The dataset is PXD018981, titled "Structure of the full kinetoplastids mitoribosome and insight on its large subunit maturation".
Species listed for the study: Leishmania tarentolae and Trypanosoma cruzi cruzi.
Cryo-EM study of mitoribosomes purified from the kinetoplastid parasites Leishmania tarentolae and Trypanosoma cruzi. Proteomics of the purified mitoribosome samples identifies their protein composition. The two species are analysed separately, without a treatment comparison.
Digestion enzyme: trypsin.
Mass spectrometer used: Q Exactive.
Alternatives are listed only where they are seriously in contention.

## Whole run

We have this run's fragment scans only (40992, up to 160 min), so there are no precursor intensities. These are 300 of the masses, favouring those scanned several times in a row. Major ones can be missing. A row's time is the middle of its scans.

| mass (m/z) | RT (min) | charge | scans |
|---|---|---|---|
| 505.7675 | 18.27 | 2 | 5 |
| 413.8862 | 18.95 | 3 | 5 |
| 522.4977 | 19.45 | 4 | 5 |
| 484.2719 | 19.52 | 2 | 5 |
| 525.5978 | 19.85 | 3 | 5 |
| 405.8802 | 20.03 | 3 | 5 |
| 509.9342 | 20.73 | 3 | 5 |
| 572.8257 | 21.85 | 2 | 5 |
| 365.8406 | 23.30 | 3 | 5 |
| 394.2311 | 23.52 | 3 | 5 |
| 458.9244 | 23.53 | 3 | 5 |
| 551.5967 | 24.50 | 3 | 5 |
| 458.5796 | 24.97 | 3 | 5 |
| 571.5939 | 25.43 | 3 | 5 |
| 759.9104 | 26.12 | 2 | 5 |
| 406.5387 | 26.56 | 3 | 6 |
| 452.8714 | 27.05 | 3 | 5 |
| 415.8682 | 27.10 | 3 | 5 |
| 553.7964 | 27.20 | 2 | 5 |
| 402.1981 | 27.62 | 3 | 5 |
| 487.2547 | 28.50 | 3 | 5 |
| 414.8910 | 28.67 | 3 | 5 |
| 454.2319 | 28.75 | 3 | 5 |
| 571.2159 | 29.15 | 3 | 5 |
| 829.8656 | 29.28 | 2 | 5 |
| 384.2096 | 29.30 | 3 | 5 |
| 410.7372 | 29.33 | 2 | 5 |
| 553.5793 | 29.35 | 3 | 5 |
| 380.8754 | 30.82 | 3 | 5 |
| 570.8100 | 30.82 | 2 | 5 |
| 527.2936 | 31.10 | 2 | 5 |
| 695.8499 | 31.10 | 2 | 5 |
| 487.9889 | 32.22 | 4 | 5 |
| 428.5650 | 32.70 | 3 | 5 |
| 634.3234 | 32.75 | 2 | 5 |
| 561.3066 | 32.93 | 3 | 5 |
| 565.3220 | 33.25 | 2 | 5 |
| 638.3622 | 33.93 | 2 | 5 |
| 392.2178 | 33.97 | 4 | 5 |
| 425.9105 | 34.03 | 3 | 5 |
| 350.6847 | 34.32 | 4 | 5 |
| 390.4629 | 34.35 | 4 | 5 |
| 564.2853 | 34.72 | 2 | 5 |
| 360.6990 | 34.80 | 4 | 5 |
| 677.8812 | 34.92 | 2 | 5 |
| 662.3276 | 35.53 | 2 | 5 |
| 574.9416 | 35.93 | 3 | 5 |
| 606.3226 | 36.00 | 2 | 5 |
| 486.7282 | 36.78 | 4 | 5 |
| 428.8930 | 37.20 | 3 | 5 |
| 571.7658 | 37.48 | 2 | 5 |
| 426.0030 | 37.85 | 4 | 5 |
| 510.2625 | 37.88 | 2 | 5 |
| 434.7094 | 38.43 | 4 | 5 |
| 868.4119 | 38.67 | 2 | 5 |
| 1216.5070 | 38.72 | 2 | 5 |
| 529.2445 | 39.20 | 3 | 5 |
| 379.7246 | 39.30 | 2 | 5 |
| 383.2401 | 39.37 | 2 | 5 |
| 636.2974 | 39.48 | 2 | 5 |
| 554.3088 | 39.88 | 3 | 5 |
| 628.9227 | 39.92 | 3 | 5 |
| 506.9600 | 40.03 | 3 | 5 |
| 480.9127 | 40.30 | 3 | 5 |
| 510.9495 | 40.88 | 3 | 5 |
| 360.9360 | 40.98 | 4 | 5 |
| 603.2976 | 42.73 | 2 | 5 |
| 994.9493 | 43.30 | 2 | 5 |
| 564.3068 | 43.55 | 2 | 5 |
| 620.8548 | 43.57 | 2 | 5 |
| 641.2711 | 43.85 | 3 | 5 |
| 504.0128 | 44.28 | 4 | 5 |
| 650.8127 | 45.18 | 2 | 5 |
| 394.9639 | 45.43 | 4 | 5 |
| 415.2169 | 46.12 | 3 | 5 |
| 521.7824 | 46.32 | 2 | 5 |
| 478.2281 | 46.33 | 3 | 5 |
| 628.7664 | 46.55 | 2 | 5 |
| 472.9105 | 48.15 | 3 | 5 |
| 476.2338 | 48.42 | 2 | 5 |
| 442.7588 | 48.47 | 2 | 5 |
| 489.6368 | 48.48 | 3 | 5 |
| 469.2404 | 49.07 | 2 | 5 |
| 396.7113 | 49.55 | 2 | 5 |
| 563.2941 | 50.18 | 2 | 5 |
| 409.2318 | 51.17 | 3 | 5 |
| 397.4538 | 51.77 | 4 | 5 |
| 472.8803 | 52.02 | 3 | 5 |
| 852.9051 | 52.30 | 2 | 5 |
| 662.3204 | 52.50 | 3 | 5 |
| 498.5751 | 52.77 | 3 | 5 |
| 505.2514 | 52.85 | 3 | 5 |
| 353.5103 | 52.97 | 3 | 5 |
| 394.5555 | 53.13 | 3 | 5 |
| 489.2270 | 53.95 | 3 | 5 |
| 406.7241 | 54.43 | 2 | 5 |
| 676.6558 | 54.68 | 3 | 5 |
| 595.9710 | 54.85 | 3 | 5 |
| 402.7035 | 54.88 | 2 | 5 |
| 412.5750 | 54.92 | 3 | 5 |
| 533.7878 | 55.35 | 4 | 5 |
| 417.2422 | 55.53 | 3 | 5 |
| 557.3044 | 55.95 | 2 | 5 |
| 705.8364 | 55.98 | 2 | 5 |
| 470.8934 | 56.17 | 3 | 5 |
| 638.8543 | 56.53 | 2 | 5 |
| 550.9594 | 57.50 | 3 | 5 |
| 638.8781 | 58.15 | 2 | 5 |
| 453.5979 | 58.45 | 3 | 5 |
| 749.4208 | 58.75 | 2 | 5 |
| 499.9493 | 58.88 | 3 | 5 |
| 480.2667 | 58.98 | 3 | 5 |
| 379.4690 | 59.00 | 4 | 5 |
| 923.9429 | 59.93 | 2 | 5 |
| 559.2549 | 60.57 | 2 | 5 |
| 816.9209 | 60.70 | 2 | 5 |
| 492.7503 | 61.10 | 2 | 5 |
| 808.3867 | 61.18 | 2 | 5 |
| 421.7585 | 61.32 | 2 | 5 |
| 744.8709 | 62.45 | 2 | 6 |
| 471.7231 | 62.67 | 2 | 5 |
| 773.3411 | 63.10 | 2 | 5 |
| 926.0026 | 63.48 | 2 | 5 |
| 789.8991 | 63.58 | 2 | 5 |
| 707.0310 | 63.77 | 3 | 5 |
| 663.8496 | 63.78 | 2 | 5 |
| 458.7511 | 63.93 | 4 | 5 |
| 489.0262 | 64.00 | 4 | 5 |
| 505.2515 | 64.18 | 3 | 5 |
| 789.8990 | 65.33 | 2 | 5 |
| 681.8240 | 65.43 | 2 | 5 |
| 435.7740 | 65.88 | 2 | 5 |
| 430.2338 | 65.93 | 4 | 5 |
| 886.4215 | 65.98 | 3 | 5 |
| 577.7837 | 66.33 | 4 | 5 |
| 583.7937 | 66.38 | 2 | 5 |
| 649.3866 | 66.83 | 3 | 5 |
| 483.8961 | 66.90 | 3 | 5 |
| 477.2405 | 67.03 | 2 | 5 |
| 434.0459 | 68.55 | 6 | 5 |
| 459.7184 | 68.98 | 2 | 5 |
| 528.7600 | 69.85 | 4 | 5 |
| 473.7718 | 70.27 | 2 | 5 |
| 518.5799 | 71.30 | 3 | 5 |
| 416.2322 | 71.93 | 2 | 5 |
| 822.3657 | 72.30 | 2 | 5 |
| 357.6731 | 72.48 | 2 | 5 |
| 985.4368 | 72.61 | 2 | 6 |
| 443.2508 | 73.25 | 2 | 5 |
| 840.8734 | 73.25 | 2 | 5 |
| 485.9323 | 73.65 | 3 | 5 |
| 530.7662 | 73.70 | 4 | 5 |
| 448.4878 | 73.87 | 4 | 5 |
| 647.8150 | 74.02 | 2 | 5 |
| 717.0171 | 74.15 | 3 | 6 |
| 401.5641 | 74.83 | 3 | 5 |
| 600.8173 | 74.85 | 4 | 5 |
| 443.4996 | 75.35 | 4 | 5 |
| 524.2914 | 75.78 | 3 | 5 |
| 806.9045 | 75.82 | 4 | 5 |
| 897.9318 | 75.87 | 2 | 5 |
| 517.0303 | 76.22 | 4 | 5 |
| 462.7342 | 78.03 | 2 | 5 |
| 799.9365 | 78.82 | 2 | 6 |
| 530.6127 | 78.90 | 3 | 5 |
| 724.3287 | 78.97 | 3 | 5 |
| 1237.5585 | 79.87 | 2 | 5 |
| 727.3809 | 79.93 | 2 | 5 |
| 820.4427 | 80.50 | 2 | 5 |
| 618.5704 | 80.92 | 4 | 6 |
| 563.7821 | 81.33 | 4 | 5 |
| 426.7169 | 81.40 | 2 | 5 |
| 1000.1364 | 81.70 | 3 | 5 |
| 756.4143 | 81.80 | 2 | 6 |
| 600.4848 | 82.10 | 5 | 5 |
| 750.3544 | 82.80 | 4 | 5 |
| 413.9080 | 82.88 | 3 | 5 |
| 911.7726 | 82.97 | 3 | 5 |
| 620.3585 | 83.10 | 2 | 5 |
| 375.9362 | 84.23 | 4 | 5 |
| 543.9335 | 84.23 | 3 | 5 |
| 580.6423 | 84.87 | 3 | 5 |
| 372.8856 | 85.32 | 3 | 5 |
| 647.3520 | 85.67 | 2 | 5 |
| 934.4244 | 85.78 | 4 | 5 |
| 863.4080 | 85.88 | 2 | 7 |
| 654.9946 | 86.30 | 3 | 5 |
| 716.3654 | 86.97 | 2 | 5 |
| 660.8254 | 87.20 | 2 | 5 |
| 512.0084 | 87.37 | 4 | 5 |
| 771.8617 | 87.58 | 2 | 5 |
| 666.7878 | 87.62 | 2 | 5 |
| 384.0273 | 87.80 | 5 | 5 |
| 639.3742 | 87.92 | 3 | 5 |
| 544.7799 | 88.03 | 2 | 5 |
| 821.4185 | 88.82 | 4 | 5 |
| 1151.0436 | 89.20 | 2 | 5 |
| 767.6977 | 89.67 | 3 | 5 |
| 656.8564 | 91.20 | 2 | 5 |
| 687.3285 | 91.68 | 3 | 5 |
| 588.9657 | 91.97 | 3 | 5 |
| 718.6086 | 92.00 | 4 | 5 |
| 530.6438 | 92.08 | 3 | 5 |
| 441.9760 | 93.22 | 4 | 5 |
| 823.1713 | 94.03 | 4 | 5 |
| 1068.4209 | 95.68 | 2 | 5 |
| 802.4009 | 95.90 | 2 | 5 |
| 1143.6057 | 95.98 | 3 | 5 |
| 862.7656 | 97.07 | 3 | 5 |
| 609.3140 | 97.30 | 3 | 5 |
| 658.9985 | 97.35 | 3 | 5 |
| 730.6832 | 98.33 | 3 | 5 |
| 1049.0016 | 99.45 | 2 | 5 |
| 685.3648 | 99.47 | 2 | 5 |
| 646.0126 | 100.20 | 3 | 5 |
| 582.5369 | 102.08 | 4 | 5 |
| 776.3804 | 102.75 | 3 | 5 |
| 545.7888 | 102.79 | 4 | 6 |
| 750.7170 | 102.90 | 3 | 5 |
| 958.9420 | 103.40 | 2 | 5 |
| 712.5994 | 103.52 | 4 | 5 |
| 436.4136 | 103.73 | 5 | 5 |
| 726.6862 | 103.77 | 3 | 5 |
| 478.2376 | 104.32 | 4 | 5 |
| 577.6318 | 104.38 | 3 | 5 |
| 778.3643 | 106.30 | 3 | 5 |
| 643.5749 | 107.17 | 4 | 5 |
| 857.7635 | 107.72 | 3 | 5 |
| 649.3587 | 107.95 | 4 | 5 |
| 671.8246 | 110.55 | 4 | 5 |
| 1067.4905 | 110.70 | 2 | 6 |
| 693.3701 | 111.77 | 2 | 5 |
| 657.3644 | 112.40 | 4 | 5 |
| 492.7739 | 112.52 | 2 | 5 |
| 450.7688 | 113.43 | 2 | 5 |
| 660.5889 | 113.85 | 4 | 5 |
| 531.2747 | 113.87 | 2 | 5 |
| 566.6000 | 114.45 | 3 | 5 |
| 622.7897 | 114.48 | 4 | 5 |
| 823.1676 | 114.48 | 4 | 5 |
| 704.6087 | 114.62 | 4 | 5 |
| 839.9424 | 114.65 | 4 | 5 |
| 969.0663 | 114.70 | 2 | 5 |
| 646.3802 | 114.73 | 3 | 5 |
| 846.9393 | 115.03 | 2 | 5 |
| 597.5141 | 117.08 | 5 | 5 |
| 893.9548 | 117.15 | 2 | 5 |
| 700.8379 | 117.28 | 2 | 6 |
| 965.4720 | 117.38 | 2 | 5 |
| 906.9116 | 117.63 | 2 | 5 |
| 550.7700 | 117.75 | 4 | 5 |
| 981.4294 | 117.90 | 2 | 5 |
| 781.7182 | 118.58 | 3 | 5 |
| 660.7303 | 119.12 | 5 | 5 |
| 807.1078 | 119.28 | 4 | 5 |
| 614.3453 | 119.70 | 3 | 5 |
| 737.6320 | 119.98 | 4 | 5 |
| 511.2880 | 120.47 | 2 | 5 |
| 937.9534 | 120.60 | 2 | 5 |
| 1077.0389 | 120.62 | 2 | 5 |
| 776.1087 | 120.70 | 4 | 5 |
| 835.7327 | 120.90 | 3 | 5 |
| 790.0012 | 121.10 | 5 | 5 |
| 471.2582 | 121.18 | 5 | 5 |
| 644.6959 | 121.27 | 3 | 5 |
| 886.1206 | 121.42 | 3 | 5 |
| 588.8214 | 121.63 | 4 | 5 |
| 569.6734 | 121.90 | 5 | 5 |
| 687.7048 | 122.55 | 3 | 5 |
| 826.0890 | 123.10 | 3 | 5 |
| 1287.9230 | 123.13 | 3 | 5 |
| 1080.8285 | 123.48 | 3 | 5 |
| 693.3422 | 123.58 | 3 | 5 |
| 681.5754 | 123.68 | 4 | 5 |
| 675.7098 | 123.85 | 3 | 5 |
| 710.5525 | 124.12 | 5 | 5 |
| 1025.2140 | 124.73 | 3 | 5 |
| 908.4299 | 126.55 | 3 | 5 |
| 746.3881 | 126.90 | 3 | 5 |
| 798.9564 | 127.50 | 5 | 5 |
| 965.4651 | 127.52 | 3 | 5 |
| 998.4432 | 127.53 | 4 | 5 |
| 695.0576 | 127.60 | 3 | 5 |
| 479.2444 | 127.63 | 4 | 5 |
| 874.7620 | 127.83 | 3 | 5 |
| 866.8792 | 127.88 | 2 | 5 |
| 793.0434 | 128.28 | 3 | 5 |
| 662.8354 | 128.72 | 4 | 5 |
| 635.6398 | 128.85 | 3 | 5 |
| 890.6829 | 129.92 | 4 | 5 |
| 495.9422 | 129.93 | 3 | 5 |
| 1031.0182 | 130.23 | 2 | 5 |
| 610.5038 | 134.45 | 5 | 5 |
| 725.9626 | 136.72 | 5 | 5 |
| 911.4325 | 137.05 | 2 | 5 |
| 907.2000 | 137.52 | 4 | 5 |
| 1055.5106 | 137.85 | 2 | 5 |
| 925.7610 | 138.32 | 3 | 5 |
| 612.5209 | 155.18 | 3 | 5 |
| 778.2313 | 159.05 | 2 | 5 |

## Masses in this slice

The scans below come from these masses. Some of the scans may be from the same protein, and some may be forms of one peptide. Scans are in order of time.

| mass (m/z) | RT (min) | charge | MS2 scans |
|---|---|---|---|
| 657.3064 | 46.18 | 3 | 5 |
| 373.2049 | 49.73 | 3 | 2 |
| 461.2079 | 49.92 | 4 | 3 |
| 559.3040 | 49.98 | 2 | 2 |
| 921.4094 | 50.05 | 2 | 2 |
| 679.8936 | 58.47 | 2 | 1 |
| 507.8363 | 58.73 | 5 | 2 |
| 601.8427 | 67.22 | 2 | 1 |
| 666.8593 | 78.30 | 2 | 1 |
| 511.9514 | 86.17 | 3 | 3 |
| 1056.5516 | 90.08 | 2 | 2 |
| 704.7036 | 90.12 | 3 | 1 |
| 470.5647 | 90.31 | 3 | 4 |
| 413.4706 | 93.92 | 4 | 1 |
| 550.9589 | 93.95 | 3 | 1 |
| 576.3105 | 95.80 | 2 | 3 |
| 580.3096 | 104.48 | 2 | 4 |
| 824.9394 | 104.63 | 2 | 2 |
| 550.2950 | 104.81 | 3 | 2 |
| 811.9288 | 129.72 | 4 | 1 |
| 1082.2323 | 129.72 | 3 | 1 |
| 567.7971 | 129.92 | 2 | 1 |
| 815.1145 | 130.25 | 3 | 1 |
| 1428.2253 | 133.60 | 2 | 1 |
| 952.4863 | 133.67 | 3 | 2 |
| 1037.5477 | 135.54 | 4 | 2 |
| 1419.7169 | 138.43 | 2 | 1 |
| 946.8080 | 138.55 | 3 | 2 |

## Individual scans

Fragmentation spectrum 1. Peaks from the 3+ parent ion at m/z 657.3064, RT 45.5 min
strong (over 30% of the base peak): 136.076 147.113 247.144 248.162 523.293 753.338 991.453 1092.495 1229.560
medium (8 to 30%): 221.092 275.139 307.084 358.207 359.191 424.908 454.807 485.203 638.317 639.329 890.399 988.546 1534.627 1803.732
Explained peaks: 147.113 y1, 248.162 y2, 523.293 y4, 638.317 y5, 753.338 y6, 890.399 y7, 991.453 y8, 1092.495 y9, 1229.560 y10, 358.207 y3-H2O, 359.191 y3-NH3, 275.139 b2-NH3, 221.092 internal-YG, 485.203 internal-YGYT, 136.076 imm Y
Top hit: KYGYTQHTTHDDFQTK
Certainty: 99%
Protein: Uncharacterized protein (LtaPh_1612200, A0A640KCQ4)

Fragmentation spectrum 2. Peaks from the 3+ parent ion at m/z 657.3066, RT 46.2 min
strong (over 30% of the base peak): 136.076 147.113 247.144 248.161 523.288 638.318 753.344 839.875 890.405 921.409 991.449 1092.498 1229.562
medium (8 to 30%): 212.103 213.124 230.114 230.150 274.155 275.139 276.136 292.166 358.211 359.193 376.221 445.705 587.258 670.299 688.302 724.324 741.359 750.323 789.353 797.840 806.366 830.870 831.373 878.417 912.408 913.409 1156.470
Same precursor as scan 1. The peaks in common include scan 1's y2, y4, y5, y6, y7, y8, y9 and y10.
Explained peaks: 147.113 y1, 248.161 y2, 376.221 y3, 523.288 y4, 638.318 y5, 753.344 y6, 890.405 y7, 445.705 y7(2+), 991.449 y8, 1092.498 y9, 1229.562 y10, 839.875 y14(2+), 921.409 y15(2+), 292.166 b2, 741.359 b6, 878.417 b7, 724.324 b12(2+), 912.408 b15(2+), 230.150 y2-H2O, 358.211 y3-H2O, 359.193 y3-NH3, 670.299 y11-H2O(2+), 830.870 y14-H2O(2+), 831.373 y14-NH3(2+), 274.155 b2-H2O, 275.139 b2-NH3, 212.103 internal-TQ-H2O, 230.114 internal-TQ, 276.136 internal-FQ, 136.076 imm Y
Top hit: KYGYTQHTTHDDFQTK
Certainty: 99%
Protein: Uncharacterized protein (LtaPh_1612200, A0A640KCQ4)

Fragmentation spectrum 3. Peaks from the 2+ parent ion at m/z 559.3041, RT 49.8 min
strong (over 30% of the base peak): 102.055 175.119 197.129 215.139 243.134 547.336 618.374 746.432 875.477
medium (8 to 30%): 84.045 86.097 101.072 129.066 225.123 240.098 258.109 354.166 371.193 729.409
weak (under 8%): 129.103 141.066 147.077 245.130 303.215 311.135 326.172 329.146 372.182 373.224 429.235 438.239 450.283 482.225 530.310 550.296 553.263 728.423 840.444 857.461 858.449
Explained peaks: 175.119 y1, 303.215 y2, 450.283 y3, 547.336 y4, 618.374 y5, 746.432 y6, 875.477 y7, 438.239 y7(2+), 243.134 b2, 530.310 y4-NH3, 729.409 y6-NH3, 857.461 y7-H2O, 858.449 y7-NH3, 429.235 y7-H2O(2+), 225.123 b2-H2O, 354.166 b3-H2O, 482.225 b4-H2O, 553.263 b5-H2O, 102.055 a1, 215.139 a2, 550.296 precursor-H2O(2+), 240.098 internal-EQ-H2O, 245.130 internal-PF, 258.109 internal-EQ, 311.135 internal-EQA-H2O, 329.146 internal-EQA, 371.193 internal-LEQ, 373.224 internal-PFK, 84.045 imm E-H2O, 86.097 imm L/I, 101.072 imm Q
Top hit: ELEQAPFKR
Certainty: 99%
Protein: Uncharacterized protein (LtaPh_1612200, A0A640KCQ4)

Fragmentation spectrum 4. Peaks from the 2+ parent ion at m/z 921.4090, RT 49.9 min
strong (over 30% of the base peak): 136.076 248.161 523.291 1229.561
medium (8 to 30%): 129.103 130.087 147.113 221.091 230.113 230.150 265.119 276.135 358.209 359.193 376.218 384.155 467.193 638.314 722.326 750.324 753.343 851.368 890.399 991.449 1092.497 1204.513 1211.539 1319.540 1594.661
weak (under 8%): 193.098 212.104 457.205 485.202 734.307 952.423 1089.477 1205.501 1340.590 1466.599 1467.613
Compared with scan 1, the neutral mass is about 128.09 Da lighter. Recurring here: that scan's y2, y4, y5, y6, y7, y8, y9 and y10.
Explained peaks: 147.113 y1, 248.161 y2, 376.218 y3, 523.291 y4, 638.314 y5, 753.343 y6, 890.399 y7, 991.449 y8, 1092.497 y9, 1229.561 y10, 221.091 b2, 384.155 b3, 485.202 b4, 750.324 b6, 851.368 b7, 952.423 b8, 1089.477 b9, 1204.513 b10, 1319.540 b11, 1466.599 b12, 1594.661 b13, 129.103 y1-H2O, 130.087 y1-NH3, 230.150 y2-H2O, 358.209 y3-H2O, 359.193 y3-NH3, 1211.539 y10-H2O, 1340.590 y11-NH3, 467.193 b4-H2O, 193.098 a2, 457.205 a4, 722.326 a6, 212.104 internal-TQ-H2O, 230.113 internal-TQ, 265.119 internal-YT, 276.135 internal-FQ, 136.076 imm Y, 1467.613 b12 iso1
Top hit: YGYTQHTTHDDFQTK
Certainty: 99%
Protein: Uncharacterized protein (LtaPh_1612200, A0A640KCQ4)

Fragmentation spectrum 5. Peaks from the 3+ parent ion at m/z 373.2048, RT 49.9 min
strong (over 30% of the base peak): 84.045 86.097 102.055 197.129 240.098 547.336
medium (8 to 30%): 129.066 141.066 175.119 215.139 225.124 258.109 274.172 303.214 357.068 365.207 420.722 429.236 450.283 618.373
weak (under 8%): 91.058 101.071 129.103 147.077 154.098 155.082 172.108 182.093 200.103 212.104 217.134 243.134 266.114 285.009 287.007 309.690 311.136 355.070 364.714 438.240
The same neutral mass as scan 3, in a different charge state and at about the same time. The peaks in common include scan 3's b2, y1, y2, y3, y4, y5 and y7(2+).
Explained peaks: 175.119 y1, 303.214 y2, 450.283 y3, 547.336 y4, 274.172 y4(2+), 618.373 y5, 309.690 y5(2+), 438.240 y7(2+), 243.134 b2, 217.134 y3-NH3(2+), 365.207 y6-NH3(2+), 429.236 y7-H2O(2+), 225.124 b2-H2O, 102.055 a1, 215.139 a2, 172.108 internal-QA-CO, 200.103 internal-QA, 240.098 internal-EQ-H2O, 258.109 internal-EQ, 84.045 imm E-H2O, 86.097 imm L/I, 101.071 imm Q
Top hit: ELEQAPFKR
Certainty: 99%
Protein: Uncharacterized protein (LtaPh_1612200, A0A640KCQ4)

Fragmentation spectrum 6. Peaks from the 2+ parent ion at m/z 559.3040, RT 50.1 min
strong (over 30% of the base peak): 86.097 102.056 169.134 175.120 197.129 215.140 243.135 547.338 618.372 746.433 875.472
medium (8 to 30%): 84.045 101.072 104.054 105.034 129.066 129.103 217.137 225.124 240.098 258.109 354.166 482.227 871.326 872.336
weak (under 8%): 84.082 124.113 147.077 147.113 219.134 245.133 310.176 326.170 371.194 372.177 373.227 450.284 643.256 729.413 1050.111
Same precursor as scan 3 and at about the same time. Recurring here: that scan's b2, y1, y3, y4, y5, y6 and y7.
Explained peaks: 175.120 y1, 450.284 y3, 547.338 y4, 618.372 y5, 746.433 y6, 875.472 y7, 243.135 b2, 372.177 b3, 729.413 y6-NH3, 225.124 b2-H2O, 354.166 b3-H2O, 482.227 b4-H2O, 102.056 a1, 215.140 a2, 240.098 internal-EQ-H2O, 258.109 internal-EQ, 371.194 internal-LEQ, 373.227 internal-PFK, 84.045 imm E-H2O, 84.082 imm K-NH3, 86.097 imm L/I, 101.072 imm Q
Top hit: ELEQAPFKR
Certainty: 99%
Protein: Uncharacterized protein (LtaPh_1612200, A0A640KCQ4)

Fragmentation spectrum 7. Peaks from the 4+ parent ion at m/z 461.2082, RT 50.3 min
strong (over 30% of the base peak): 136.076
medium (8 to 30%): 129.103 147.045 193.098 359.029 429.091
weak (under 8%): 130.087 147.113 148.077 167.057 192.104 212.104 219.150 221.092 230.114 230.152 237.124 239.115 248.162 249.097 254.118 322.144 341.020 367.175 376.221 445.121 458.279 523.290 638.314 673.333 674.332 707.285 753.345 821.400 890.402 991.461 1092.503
Same neutral mass as scan 4, in a different charge state and at about the same time. The peaks in common include scan 4's y2, y3, y4, y5, y6, y7, y8 and y9.
Explained peaks: 147.113 y1, 248.162 y2, 376.221 y3, 523.290 y4, 638.314 y5, 753.345 y6, 890.402 y7, 991.461 y8, 1092.503 y9, 221.092 b2, 129.103 y1-H2O, 130.087 y1-NH3, 230.152 y2-H2O, 193.098 a2, 212.104 internal-TQ-H2O, 230.114 internal-TQ, 239.115 internal-HT, 322.144 internal-GYT, 367.175 internal-TQH, 136.076 imm Y
Top hit: YGYTQHTTHDDFQTK
Certainty: 99%
Protein: Uncharacterized protein (LtaPh_1612200, A0A640KCQ4)

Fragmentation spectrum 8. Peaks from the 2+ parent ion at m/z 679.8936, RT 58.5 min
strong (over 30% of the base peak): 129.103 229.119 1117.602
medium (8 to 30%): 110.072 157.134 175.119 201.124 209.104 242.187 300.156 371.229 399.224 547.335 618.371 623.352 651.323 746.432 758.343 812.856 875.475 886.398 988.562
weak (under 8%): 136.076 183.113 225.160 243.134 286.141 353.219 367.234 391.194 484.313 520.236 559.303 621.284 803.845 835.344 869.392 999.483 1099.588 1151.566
Relative to scan 3, the neutral mass is about 241.18 Da heavier. The peaks in common include scan 3's y1, y4, y5, y6 and y7. Shifted by that mass: that scan's b2 to 484.313 (b4 here).
Explained peaks: 175.119 y1, 547.335 y4, 618.371 y5, 746.432 y6, 875.475 y7, 988.562 y8, 1117.602 y9, 559.303 y9(2+), 623.352 y10(2+), 242.187 b2, 371.229 b3, 484.313 b4, 1099.588 y9-H2O, 225.160 b2-NH3, 353.219 b3-H2O, 243.134 internal-EL
Top hit: LKELEQAPFKR
Certainty: 99%
Protein: Uncharacterized protein (LtaPh_1612200, A0A640KCQ4)
Likely also present: IDAIEENDHLQHTESER (3+), giving 229.119 b2, 300.156 b3, 391.194 y3, 520.236 y4, 621.284 y5, 758.343 y6, 886.398 y7, 999.483 y8

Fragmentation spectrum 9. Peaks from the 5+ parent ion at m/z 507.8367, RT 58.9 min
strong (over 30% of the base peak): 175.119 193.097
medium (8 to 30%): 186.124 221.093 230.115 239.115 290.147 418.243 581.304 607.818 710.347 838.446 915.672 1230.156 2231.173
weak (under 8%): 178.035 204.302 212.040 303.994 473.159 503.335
Explained peaks: 175.119 y1, 290.147 y2, 418.243 y3, 581.304 y4, 710.347 y5, 838.446 y6, 607.818 y9(2+), 221.093 b2, 193.097 a2, 230.115 internal-TQ, 239.115 internal-HT
Top hit: YGYTQHTTHDDFQTKEYKDR picked at isotope +2
Certainty: 90%
Protein: Uncharacterized protein (LtaPh_1612200, A0A640KCQ4)

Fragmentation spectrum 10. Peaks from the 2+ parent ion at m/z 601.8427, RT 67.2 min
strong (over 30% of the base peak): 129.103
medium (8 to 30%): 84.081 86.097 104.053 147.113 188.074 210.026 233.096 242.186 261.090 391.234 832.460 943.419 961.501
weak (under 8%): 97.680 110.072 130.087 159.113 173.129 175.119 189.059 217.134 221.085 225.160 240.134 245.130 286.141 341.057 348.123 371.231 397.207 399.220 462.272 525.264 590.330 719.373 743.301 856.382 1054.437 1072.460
Compared with scan 8, the neutral mass is about 156.10 Da lighter. Shared peaks include scan 8's b2 and b3. Moved by the same mass: scan 8's y4 to 391.234 (y3 here), y5 to 462.272 (y4 here), y6 to 590.330 (y5 here), y7 to 719.373 (y6 here), y8 to 832.460 (y7 here).
Explained peaks: 147.113 y1, 391.234 y3, 462.272 y4, 590.330 y5, 719.373 y6, 832.460 y7, 961.501 y8, 242.186 b2, 371.231 b3, 129.103 y1-H2O, 130.087 y1-NH3, 225.160 b2-NH3, 84.081 imm K-NH3, 86.097 imm L/I
Top hit: LKELEQAPFK
Certainty: 99%
Protein: Uncharacterized protein (LtaPh_1612200, A0A640KCQ4)

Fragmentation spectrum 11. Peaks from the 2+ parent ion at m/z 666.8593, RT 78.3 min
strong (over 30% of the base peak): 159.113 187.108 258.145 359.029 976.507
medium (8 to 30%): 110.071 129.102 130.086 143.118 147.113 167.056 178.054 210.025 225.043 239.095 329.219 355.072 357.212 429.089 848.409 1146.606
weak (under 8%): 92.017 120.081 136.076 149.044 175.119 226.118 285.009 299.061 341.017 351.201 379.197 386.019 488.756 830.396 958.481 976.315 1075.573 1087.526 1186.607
Explained peaks: 147.113 y1, 976.507 y9, 488.756 y9(2+), 1075.573 y10, 1146.606 y11, 187.108 b2, 258.145 b3, 357.212 b4, 1186.607 b12, 129.102 y1-H2O, 130.086 y1-NH3, 329.219 y3-H2O, 159.113 a2
Top hit: SVAVPLGNPETVK and a sodium ion in place of a proton (+21.982 Da), position not fixed by the fragments
Certainty: 40%
Alternatives: none of these (confidence 60%)
Protein: Uncharacterized protein (LtaPh_1612200, A0A640KCQ4), if the peptide is right

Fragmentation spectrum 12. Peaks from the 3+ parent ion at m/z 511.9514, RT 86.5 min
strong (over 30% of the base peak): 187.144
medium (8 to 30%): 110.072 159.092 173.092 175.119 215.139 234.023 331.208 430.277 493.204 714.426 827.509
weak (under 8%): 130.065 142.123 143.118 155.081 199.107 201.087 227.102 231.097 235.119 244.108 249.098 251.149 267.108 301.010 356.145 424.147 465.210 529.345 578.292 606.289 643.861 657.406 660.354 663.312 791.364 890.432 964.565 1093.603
Explained peaks: 175.119 y1, 331.208 y3, 430.277 y4, 529.345 y5, 657.406 y6, 714.426 y7, 827.509 y8, 964.565 y9, 1093.603 y10, 660.354 y12(2+), 215.139 b2, 187.144 a2, 199.107 internal-PE-CO, 227.102 internal-PE, 249.098 internal-EH-H2O, 251.149 internal-HL, 267.108 internal-EH, 356.145 internal-PEE, 493.204 internal-PEEH, 606.289 internal-PEEHL, 663.312 internal-PEEHLG, 110.072 imm H
Top hit: TLPEEHLGQVVGVR
Certainty: 99%
Protein: Uncharacterized protein (LtaPh_1612200, A0A640KCQ4)

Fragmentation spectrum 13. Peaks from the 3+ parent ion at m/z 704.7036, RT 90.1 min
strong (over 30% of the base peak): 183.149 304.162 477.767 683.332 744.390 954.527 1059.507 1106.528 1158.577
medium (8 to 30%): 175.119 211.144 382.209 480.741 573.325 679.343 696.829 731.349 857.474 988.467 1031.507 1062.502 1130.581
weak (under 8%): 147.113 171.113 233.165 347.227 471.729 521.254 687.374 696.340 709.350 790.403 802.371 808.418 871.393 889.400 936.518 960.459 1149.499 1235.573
Explained peaks: 147.113 y1, 347.227 y3, 573.325 y5, 687.374 y6, 744.390 y7, 857.474 y8, 954.527 y9, 477.767 y9(2+), 802.371 b8, 889.400 b9, 988.467 b10, 1059.507 b11, 1158.577 b12, 936.518 y9-H2O, 871.393 b9-H2O, 521.254 b11-H2O(2+), 1031.507 a11, 1130.581 a12, 171.113 internal-VA, 183.149 internal-PL-CO, 211.144 internal-PL, 382.209 internal-PLGN
Top hit: GGSSELDRSVAVPLGNPETVK
Certainty: 99%
Protein: Uncharacterized protein (LtaPh_1612200, A0A640KCQ4)

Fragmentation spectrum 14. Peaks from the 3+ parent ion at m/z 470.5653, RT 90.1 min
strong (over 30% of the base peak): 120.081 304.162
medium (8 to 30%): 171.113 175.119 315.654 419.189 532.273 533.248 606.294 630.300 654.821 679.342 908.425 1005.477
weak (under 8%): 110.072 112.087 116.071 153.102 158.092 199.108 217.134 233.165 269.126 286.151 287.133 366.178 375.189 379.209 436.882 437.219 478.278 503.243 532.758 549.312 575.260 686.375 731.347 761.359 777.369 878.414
Explained peaks: 175.119 y1, 304.162 y2, 419.189 y3, 532.273 y4, 679.342 y5, 532.758 y8(2+), 606.294 y9(2+), 654.821 y10(2+), 436.882 y10(3+), 199.108 b2, 731.347 b6, 366.178 b6(2+), 878.414 b7, 158.092 y1-NH3, 286.151 y2-H2O, 287.133 y2-NH3, 171.113 a2, 533.248 internal-FRND, 630.300 internal-PFRND, 777.369 internal-PFRNDF, 112.087 imm R-NH3, 120.081 imm F, 437.219 y10(3+) iso1
Top hit: TPFRNDFLDER
Certainty: 99%
Protein: Uncharacterized protein (LtaPh_1612200, A0A640KCQ4)

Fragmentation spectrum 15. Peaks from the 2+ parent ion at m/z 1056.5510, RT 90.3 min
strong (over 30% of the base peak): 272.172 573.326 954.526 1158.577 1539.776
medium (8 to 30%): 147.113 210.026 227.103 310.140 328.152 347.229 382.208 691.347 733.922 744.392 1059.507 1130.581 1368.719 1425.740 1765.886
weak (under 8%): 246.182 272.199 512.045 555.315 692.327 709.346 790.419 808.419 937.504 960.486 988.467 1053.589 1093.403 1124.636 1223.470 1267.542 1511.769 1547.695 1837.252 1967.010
The same neutral mass as scan 13, in a different charge state and at about the same time. Shared peaks include that scan's b10, b11, b12, y1, y3, y5, y7 and y9.
Explained peaks: 147.113 y1, 246.182 y2, 347.229 y3, 573.326 y5, 744.392 y7, 954.526 y9, 1053.589 y10, 1124.636 y11, 733.922 y14(2+), 988.467 b10, 1059.507 b11, 1158.577 b12, 1368.719 b14, 1425.740 b15, 1539.776 b16, 1765.886 b18, 555.315 y5-H2O, 937.504 y9-NH3, 1130.581 a12, 227.103 internal-PE, 310.140 internal-PET-H2O, 328.152 internal-PET, 382.208 internal-PLGN
Top hit: GGSSELDRSVAVPLGNPETVK
Certainty: 99%
Protein: Uncharacterized protein (LtaPh_1612200, A0A640KCQ4)

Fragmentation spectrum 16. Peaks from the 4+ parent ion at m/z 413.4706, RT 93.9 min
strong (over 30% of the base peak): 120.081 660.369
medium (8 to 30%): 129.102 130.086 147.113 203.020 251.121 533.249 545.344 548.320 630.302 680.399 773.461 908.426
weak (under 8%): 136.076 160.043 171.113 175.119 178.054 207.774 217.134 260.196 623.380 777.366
Compared with scan 14, this peptide measures about 241.18 Da heavier. Shifted by that mass: scan 14's y2 to 545.344 (y4 here), y3 to 660.369 (y5 here), y4 to 773.461 (y6 here).
Explained peaks: 147.113 y1, 260.196 y2, 545.344 y4, 660.369 y5, 773.461 y6, 129.102 y1-H2O, 130.086 y1-NH3, 171.113 a2, 533.249 internal-FRND, 630.302 internal-PFRND, 777.366 internal-PFRNDF, 120.081 imm F
Top hit: TPFRNDFLDERLK
Certainty: 90%
Protein: Uncharacterized protein (LtaPh_1612200, A0A640KCQ4)

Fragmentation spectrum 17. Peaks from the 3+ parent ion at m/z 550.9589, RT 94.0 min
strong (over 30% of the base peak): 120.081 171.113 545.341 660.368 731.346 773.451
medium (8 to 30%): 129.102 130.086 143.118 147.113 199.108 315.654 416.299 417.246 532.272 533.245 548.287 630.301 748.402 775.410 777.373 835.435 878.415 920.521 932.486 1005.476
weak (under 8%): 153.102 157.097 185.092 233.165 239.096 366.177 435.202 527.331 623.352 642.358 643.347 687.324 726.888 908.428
Same neutral mass as scan 16, in a different charge state and at about the same time. Recurring here: scan 16's y1, y4, y5 and y6.
Explained peaks: 147.113 y1, 416.299 y3, 545.341 y4, 660.368 y5, 773.451 y6, 920.521 y7, 726.888 y11(2+), 775.410 y12(2+), 199.108 b2, 731.346 b6, 366.177 b6(2+), 878.415 b7, 129.102 y1-H2O, 130.086 y1-NH3, 527.331 y4-H2O, 642.358 y5-H2O, 643.347 y5-NH3, 171.113 a2, 533.245 internal-FRND, 630.301 internal-PFRND, 777.373 internal-PFRNDF, 120.081 imm F
Top hit: TPFRNDFLDERLK
Certainty: 99%
Protein: Uncharacterized protein (LtaPh_1612200, A0A640KCQ4)
Likely also present: GIPSSIIMER (2+), giving 435.202 y3, 548.287 y4, 748.402 y6, 835.435 y7, 932.486 y8

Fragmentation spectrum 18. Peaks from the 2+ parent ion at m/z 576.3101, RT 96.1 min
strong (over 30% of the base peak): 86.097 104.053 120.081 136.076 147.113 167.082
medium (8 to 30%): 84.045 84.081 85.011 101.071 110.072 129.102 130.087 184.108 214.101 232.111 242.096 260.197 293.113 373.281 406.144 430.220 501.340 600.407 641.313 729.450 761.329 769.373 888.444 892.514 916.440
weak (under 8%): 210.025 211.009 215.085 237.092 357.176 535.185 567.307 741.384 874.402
Explained peaks: 147.113 y1, 260.197 y2, 373.281 y3, 501.340 y4, 600.407 y5, 729.450 y6, 892.514 y7, 129.102 y1-H2O, 130.087 y1-NH3, 242.096 b2-H2O, 406.144 b3-NH3, 535.185 b4-NH3, 761.329 b6-H2O, 101.071 a1, 232.111 a2, 567.307 precursor-H2O(2+), 293.113 internal-YE, 357.176 internal-EVQ, 84.045 imm E-H2O, 84.081 imm K-NH3, 86.097 imm L/I, 104.053 imm M, 136.076 imm Y
Top hit: QMYEVQILK
Certainty: 99%
Protein: Uncharacterized protein (LtaPh_1612200, A0A640KCQ4)
Likely also present: RWSPNQFMS (2+), giving 237.092 y2, 430.220 b3, 641.313 b5, 769.373 b6, 916.440 b7

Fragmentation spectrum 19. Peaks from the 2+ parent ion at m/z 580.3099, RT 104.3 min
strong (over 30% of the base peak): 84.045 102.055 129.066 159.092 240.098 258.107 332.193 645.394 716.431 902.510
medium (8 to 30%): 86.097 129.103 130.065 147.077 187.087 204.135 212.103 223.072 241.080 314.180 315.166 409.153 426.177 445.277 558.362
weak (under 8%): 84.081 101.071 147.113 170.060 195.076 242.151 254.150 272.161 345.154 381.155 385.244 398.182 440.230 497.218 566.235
Explained peaks: 147.113 y1, 204.135 y2, 332.193 y3, 445.277 y4, 558.362 y5, 645.394 y6, 716.431 y7, 902.510 y8, 258.107 b2, 129.103 y1-H2O, 314.180 y3-H2O, 315.166 y3-NH3, 240.098 b2-H2O, 241.080 b2-NH3, 426.177 b3-H2O, 497.218 b4-H2O, 102.055 a1, 242.151 internal-IQ, 254.150 internal-ASL-H2O, 272.161 internal-ASL, 345.154 internal-WAS, 385.244 internal-ASLI, 84.045 imm E-H2O, 84.081 imm K-NH3, 86.097 imm L/I, 101.071 imm Q, 159.092 imm W
Top hit: EQWASLIQGK
Certainty: 99%
Protein: Uncharacterized protein (LtaPh_1612200, A0A640KCQ4)

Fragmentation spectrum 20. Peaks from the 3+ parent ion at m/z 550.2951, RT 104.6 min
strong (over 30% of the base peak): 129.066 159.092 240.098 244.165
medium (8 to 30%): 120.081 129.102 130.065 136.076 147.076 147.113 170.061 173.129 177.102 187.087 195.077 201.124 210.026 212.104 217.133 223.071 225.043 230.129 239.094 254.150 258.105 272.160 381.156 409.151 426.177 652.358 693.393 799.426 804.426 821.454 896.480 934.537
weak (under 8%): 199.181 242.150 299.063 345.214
Against scan 19, this peptide measures about 489.26 Da heavier. Shared peaks include scan 19's y1. Shifted by that mass: that scan's y2 to 693.393 (y6 here), y3 to 821.454 (y7 here), y4 to 934.537 (y8 here).
Explained peaks: 147.113 y1, 244.165 y2, 345.214 y3, 693.393 y6, 821.454 y7, 934.537 y8, 129.102 y1-H2O, 804.426 y7-NH3, 240.098 b2-H2O, 426.177 b3-H2O, 254.150 internal-ASL-H2O, 272.160 internal-ASL, 136.076 imm Y, 159.092 imm W
Top hit: EQWASLIQGKYTPK
Certainty: 99%
Protein: Uncharacterized protein (LtaPh_1612200, A0A640KCQ4)

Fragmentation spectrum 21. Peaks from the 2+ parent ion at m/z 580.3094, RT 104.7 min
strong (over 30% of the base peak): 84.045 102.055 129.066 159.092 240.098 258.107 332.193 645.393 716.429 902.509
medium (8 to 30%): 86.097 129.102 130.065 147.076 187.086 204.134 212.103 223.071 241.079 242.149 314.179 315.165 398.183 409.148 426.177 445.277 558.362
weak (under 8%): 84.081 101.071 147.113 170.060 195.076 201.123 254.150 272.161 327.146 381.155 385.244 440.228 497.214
Same precursor as scan 19 and at about the same time. Shared peaks include that scan's y1, y2, y3, y4, y5, y6, y7 and y8.
Explained peaks: 147.113 y1, 204.134 y2, 332.193 y3, 445.277 y4, 558.362 y5, 645.393 y6, 716.429 y7, 902.509 y8, 258.107 b2, 129.102 y1-H2O, 314.179 y3-H2O, 315.165 y3-NH3, 240.098 b2-H2O, 241.079 b2-NH3, 426.177 b3-H2O, 497.214 b4-H2O, 102.055 a1, 201.123 internal-SL, 242.149 internal-IQ, 254.150 internal-ASL-H2O, 272.161 internal-ASL, 385.244 internal-ASLI, 84.045 imm E-H2O, 84.081 imm K-NH3, 86.097 imm L/I, 101.071 imm Q, 159.092 imm W
Top hit: EQWASLIQGK
Certainty: 99%
Protein: Uncharacterized protein (LtaPh_1612200, A0A640KCQ4)

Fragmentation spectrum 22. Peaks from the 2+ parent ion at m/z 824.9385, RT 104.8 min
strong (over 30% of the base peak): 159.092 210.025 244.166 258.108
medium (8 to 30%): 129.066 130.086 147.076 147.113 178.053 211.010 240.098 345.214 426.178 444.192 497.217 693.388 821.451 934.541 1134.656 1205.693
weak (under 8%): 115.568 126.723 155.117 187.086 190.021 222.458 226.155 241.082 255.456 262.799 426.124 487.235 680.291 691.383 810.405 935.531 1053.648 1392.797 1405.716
Same neutral mass as scan 20, in a different charge state and at about the same time. Shared peaks include scan 20's y1, y2, y3, y6, y7 and y8.
Explained peaks: 147.113 y1, 244.166 y2, 345.214 y3, 693.388 y6, 821.451 y7, 934.541 y8, 1134.656 y10, 1205.693 y11, 258.108 b2, 444.192 b3, 1405.716 b12, 130.086 y1-NH3, 226.155 y2-H2O, 240.098 b2-H2O, 241.082 b2-NH3, 426.178 b3-H2O, 497.217 b4-H2O, 810.405 b7-H2O, 159.092 imm W
Top hit: EQWASLIQGKYTPK
Certainty: 99%
Protein: Uncharacterized protein (LtaPh_1612200, A0A640KCQ4)

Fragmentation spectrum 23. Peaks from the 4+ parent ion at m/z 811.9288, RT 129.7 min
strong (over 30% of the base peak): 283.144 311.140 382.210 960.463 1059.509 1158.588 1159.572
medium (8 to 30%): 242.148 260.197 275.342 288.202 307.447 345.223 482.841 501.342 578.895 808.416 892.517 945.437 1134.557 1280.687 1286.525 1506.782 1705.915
Against scan 13, the neutral mass is about 1132.60 Da heavier. The peaks in common include that scan's b11 and b12. Moved by the same mass: that scan's y5 to 1705.915 (y14 here).
Explained peaks: 260.197 y2, 501.342 y4, 892.517 y7, 1705.915 y14, 1059.509 b11, 1158.588 b12, 382.210 internal-PLGN
Top hit: GGSSELDRSVAVPLGNPETVKQMYEVQILK
Certainty: 60%
Alternatives: none of these (confidence 40%)
Protein: Uncharacterized protein (LtaPh_1612200, A0A640KCQ4), if the peptide is right

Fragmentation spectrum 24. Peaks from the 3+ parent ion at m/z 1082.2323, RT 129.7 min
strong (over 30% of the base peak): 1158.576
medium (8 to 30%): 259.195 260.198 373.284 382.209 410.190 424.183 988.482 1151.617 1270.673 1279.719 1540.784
Against scan 13, the neutral mass is about 1132.59 Da heavier. Recurring here: scan 13's b10 and b12. Moved by the same mass: scan 13's y1 to 1279.719 (y10 here).
Explained peaks: 260.198 y2, 373.284 y3, 1151.617 y9, 1279.719 y10, 988.482 b10, 1158.576 b12, 1540.784 b29-H2O(2+), 382.209 internal-PLGN
Top hit: GGSSELDRSVAVPLGNPETVKQMYEVQILK
Certainty: 60%
Alternatives: none of these (confidence 40%)
Protein: Uncharacterized protein (LtaPh_1612200, A0A640KCQ4), if the peptide is right

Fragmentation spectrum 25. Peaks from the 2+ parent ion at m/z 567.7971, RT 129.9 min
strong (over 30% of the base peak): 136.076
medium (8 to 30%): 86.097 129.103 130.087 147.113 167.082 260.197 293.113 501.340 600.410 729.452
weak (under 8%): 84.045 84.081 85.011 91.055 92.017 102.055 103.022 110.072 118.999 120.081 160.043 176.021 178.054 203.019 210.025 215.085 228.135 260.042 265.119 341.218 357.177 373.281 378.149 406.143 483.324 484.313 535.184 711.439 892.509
Against scan 18, the neutral mass is about 17.03 Da lighter. Shared peaks include that scan's y1, y2, y3, y4, y5, y6 and y7.
Explained peaks: 147.113 y1, 260.197 y2, 373.281 y3, 501.340 y4, 600.410 y5, 729.452 y6, 892.509 y7, 406.143 b3, 535.184 b4, 129.103 y1-H2O, 130.087 y1-NH3, 484.313 y4-NH3, 711.439 y6-H2O, 84.045 a1, 215.085 a2, 378.149 a3, 228.135 internal-VQ, 265.119 internal-YE-CO, 293.113 internal-YE, 341.218 internal-VQI, 357.177 internal-EVQ, 84.081 imm K-NH3, 86.097 imm L/I, 102.055 imm E, 136.076 imm Y
Top hit: [-17.0265]-QMYEVQILK
Certainty: 99%
Protein: Uncharacterized protein (LtaPh_1612200, A0A640KCQ4)

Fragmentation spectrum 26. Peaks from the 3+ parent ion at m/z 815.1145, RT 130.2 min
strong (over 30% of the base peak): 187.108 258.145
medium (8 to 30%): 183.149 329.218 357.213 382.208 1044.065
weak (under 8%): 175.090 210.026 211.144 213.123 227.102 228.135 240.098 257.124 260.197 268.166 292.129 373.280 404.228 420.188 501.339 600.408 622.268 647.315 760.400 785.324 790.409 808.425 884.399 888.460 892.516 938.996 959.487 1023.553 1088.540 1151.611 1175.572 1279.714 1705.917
Relative to scan 18, this peptide measures about 1291.72 Da heavier. Shared peaks include that scan's y2, y3, y4, y5 and y7.
Explained peaks: 260.197 y2, 373.280 y3, 501.339 y4, 600.408 y5, 892.516 y7, 1023.553 y8, 1151.611 y9, 1279.714 y10, 1705.917 y14, 938.996 y16(2+), 1044.065 y18(2+), 187.108 b2, 258.145 b3, 357.213 b4, 329.218 a4, 183.149 internal-PL-CO, 211.144 internal-PL, 227.102 internal-PE, 228.135 internal-VQ, 268.166 internal-AVP, 382.208 internal-PLGN
Top hit: SVAVPLGNPETVKQMYEVQILK
Certainty: 99%
Protein: Uncharacterized protein (LtaPh_1612200, A0A640KCQ4)
Likely also present: AMYQQYVQQESEAQLNEWAK (3+), giving 404.228 y3, 622.268 b5, 647.315 y5, 760.400 y6, 785.324 b6, 884.399 b7, 888.460 y7, 959.487 y8, 1088.540 y9, 1175.572 y10

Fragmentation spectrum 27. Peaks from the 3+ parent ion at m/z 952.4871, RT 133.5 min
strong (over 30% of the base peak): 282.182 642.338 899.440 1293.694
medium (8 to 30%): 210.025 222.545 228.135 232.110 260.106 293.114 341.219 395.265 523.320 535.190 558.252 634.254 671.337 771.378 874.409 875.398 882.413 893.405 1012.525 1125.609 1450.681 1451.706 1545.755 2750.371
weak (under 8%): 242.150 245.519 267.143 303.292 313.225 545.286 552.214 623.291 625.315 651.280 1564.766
Explained peaks: 545.286 y4, 642.338 y5, 771.378 y6, 899.440 y7, 1012.525 y8, 1125.609 y9, 1293.694 y11, 260.106 b2, 552.214 b4, 651.280 b5, 625.315 y5-NH3, 882.413 y7-NH3, 535.190 b4-NH3, 634.254 b5-NH3, 874.409 b7-H2O, 875.398 b7-NH3, 232.110 a2, 623.291 a5, 228.135 internal-VQ, 242.150 internal-QI, 282.182 internal-PAL, 293.114 internal-YE, 341.219 internal-VQI, 395.265 internal-PALL
Top hit: QMYEVQILKDADGAPALLQEPPSWR
Certainty: 90%
Protein: Uncharacterized protein (LtaPh_1612200, A0A640KCQ4)

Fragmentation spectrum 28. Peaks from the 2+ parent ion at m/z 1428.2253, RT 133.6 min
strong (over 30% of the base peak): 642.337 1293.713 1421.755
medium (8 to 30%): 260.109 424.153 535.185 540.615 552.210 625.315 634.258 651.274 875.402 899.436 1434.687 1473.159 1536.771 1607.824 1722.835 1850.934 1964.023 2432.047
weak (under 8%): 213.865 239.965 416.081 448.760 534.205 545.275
The same neutral mass as scan 27, in a different charge state and at about the same time. The peaks in common include that scan's b2, b4, b5, y4, y5, y7 and y11.
Explained peaks: 545.275 y4, 642.337 y5, 899.436 y7, 1293.713 y11, 1421.755 y13, 1536.771 y14, 1607.824 y15, 1722.835 y16, 1850.934 y17, 1964.023 y18, 260.109 b2, 552.210 b4, 651.274 b5, 1434.687 b12, 625.315 y5-NH3, 534.205 b4-H2O, 535.185 b4-NH3, 634.258 b5-NH3, 875.402 b7-NH3, 424.153 internal-MYE
Top hit: QMYEVQILKDADGAPALLQEPPSWR
Certainty: 99%
Protein: Uncharacterized protein (LtaPh_1612200, A0A640KCQ4)

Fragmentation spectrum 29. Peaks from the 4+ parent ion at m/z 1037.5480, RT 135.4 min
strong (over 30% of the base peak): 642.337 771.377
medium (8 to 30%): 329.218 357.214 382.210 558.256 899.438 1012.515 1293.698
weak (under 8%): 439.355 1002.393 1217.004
Relative to scan 27, this peptide measures about 1291.72 Da heavier. Shared peaks include scan 27's y5, y6, y7, y8 and y11.
Explained peaks: 642.337 y5, 771.377 y6, 899.438 y7, 1012.515 y8, 1293.698 y11, 357.214 b4, 329.218 a4, 382.210 internal-PLGN
Top hit: SVAVPLGNPETVKQMYEVQILKDADGAPALLQEPPSWR
Certainty: 60%
Alternatives: none of these (confidence 40%)
Protein: Uncharacterized protein (LtaPh_1612200, A0A640KCQ4), if the peptide is right

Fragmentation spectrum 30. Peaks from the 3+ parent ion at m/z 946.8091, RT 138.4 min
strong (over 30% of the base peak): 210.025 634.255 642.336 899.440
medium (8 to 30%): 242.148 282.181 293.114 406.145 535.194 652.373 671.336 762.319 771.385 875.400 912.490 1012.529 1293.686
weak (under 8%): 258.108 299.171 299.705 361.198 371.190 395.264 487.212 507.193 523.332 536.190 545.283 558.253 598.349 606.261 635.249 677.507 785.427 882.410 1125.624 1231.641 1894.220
Against scan 28, this peptide measures about 17.03 Da lighter. Shared peaks include that scan's y4, y5, y7 and y11. Shifted by that mass: that scan's b5 to 634.255.
Explained peaks: 361.198 y2, 545.283 y4, 642.336 y5, 771.385 y6, 899.440 y7, 1012.529 y8, 1125.624 y9, 1293.686 y11, 406.145 b3, 535.194 b4, 634.255 b5, 762.319 b6, 875.400 b7, 882.410 y7-NH3, 507.193 a4, 606.261 a5, 258.108 internal-QE, 282.181 internal-PAL, 293.114 internal-YE, 395.264 internal-PALL, 652.373 internal-PALLQE
Top hit: [-17.0265]-QMYEVQILKDADGAPALLQEPPSWR
Certainty: 99%
Protein: Uncharacterized protein (LtaPh_1612200, A0A640KCQ4)

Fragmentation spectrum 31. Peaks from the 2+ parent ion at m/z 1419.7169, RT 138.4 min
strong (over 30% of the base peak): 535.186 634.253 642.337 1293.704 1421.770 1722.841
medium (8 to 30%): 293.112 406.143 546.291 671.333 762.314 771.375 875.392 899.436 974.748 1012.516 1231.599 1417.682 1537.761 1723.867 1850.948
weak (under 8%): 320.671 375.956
Same neutral mass as scan 30, at another charge and at about the same time. Shared peaks include scan 30's b5, b6, b7, y5, y6, y7, y8 and y11.
Explained peaks: 642.337 y5, 771.375 y6, 899.436 y7, 1012.516 y8, 1293.704 y11, 1421.770 y13, 1722.841 y16, 1850.948 y17, 406.143 b3, 535.186 b4, 634.253 b5, 762.314 b6, 875.392 b7, 1231.599 b10, 1417.682 b12, 293.112 internal-YE
Top hit: [-17.0265]-QMYEVQILKDADGAPALLQEPPSWR
Certainty: 99%
Protein: Uncharacterized protein (LtaPh_1612200, A0A640KCQ4)

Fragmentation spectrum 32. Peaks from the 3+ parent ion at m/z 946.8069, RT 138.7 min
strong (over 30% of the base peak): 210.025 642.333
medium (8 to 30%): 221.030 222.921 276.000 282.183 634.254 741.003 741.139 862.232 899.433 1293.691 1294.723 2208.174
Same precursor as scan 30 and at about the same time. Shared peaks include that scan's b5, y5, y7 and y11.
Explained peaks: 642.333 y5, 899.433 y7, 1293.691 y11, 634.254 b5, 282.183 internal-PAL
Top hit: [-17.0265]-QMYEVQILKDADGAPALLQEPPSWR
Certainty: 60%
Alternatives: none of these (confidence 40%)
Protein: Uncharacterized protein (LtaPh_1612200, A0A640KCQ4), if the peptide is right

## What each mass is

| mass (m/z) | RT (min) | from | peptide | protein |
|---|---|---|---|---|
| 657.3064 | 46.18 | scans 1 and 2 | KYGYTQHTTHDDFQTK | Uncharacterized protein (A0A640KCQ4) |
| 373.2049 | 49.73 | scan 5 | ELEQAPFKR | Uncharacterized protein (A0A640KCQ4) |
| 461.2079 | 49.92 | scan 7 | YGYTQHTTHDDFQTK | Uncharacterized protein (A0A640KCQ4) |
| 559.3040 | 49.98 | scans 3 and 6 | ELEQAPFKR | Uncharacterized protein (A0A640KCQ4) |
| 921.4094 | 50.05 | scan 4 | YGYTQHTTHDDFQTK | Uncharacterized protein (A0A640KCQ4) |
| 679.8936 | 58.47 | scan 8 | LKELEQAPFKR | Uncharacterized protein (A0A640KCQ4) |
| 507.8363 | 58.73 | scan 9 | YGYTQHTTHDDFQTKEYKDR picked at isotope +2 | Uncharacterized protein (A0A640KCQ4) |
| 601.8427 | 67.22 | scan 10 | LKELEQAPFK | Uncharacterized protein (A0A640KCQ4) |
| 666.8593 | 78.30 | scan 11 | SVAVPLGNPETVK and a sodium ion in place of a proton (+21.982 Da), position not fixed by the fragments (only a guess) | Uncharacterized protein (A0A640KCQ4), if the peptide is right |
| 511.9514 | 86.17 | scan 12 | TLPEEHLGQVVGVR | Uncharacterized protein (A0A640KCQ4) |
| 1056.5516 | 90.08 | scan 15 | GGSSELDRSVAVPLGNPETVK | Uncharacterized protein (A0A640KCQ4) |
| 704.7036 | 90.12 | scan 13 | GGSSELDRSVAVPLGNPETVK | Uncharacterized protein (A0A640KCQ4) |
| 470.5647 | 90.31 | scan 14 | TPFRNDFLDER | Uncharacterized protein (A0A640KCQ4) |
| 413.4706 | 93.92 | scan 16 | TPFRNDFLDERLK | Uncharacterized protein (A0A640KCQ4) |
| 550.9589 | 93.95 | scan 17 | TPFRNDFLDERLK | Uncharacterized protein (A0A640KCQ4) |
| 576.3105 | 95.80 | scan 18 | QMYEVQILK | Uncharacterized protein (A0A640KCQ4) |
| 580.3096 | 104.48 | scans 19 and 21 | EQWASLIQGK | Uncharacterized protein (A0A640KCQ4) |
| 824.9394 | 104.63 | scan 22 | EQWASLIQGKYTPK | Uncharacterized protein (A0A640KCQ4) |
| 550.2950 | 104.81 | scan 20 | EQWASLIQGKYTPK | Uncharacterized protein (A0A640KCQ4) |
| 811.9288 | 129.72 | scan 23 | GGSSELDRSVAVPLGNPETVKQMYEVQILK (uncertain) | Uncharacterized protein (A0A640KCQ4), if the peptide is right |
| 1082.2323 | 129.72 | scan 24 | GGSSELDRSVAVPLGNPETVKQMYEVQILK (uncertain) | Uncharacterized protein (A0A640KCQ4), if the peptide is right |
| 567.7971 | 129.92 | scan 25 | [-17.0265]-QMYEVQILK | Uncharacterized protein (A0A640KCQ4) |
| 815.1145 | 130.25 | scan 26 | SVAVPLGNPETVKQMYEVQILK | Uncharacterized protein (A0A640KCQ4) |
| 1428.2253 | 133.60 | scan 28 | QMYEVQILKDADGAPALLQEPPSWR | Uncharacterized protein (A0A640KCQ4) |
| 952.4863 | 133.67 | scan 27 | QMYEVQILKDADGAPALLQEPPSWR | Uncharacterized protein (A0A640KCQ4) |
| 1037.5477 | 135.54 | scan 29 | SVAVPLGNPETVKQMYEVQILKDADGAPALLQEPPSWR (uncertain) | Uncharacterized protein (A0A640KCQ4), if the peptide is right |
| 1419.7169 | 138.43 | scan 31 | [-17.0265]-QMYEVQILKDADGAPALLQEPPSWR | Uncharacterized protein (A0A640KCQ4) |
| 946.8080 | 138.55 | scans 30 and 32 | [-17.0265]-QMYEVQILKDADGAPALLQEPPSWR | Uncharacterized protein (A0A640KCQ4) |

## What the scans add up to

- Scans 1, 2, 3, 4, 5, 6, 7, 8, 9, 10, 12, 13, 14, 15, 16, 17, 18, 19, 20, 21, 22, 25, 26, 27, 28, 30 and 31: 15 peptides of Uncharacterized protein (LtaPh_1612200, A0A640KCQ4). These scans cover residues 743-756, 769-850 and 853-873 of its 1813 residues. Scans 11, 23, 24, 29 and 32 may belong here too.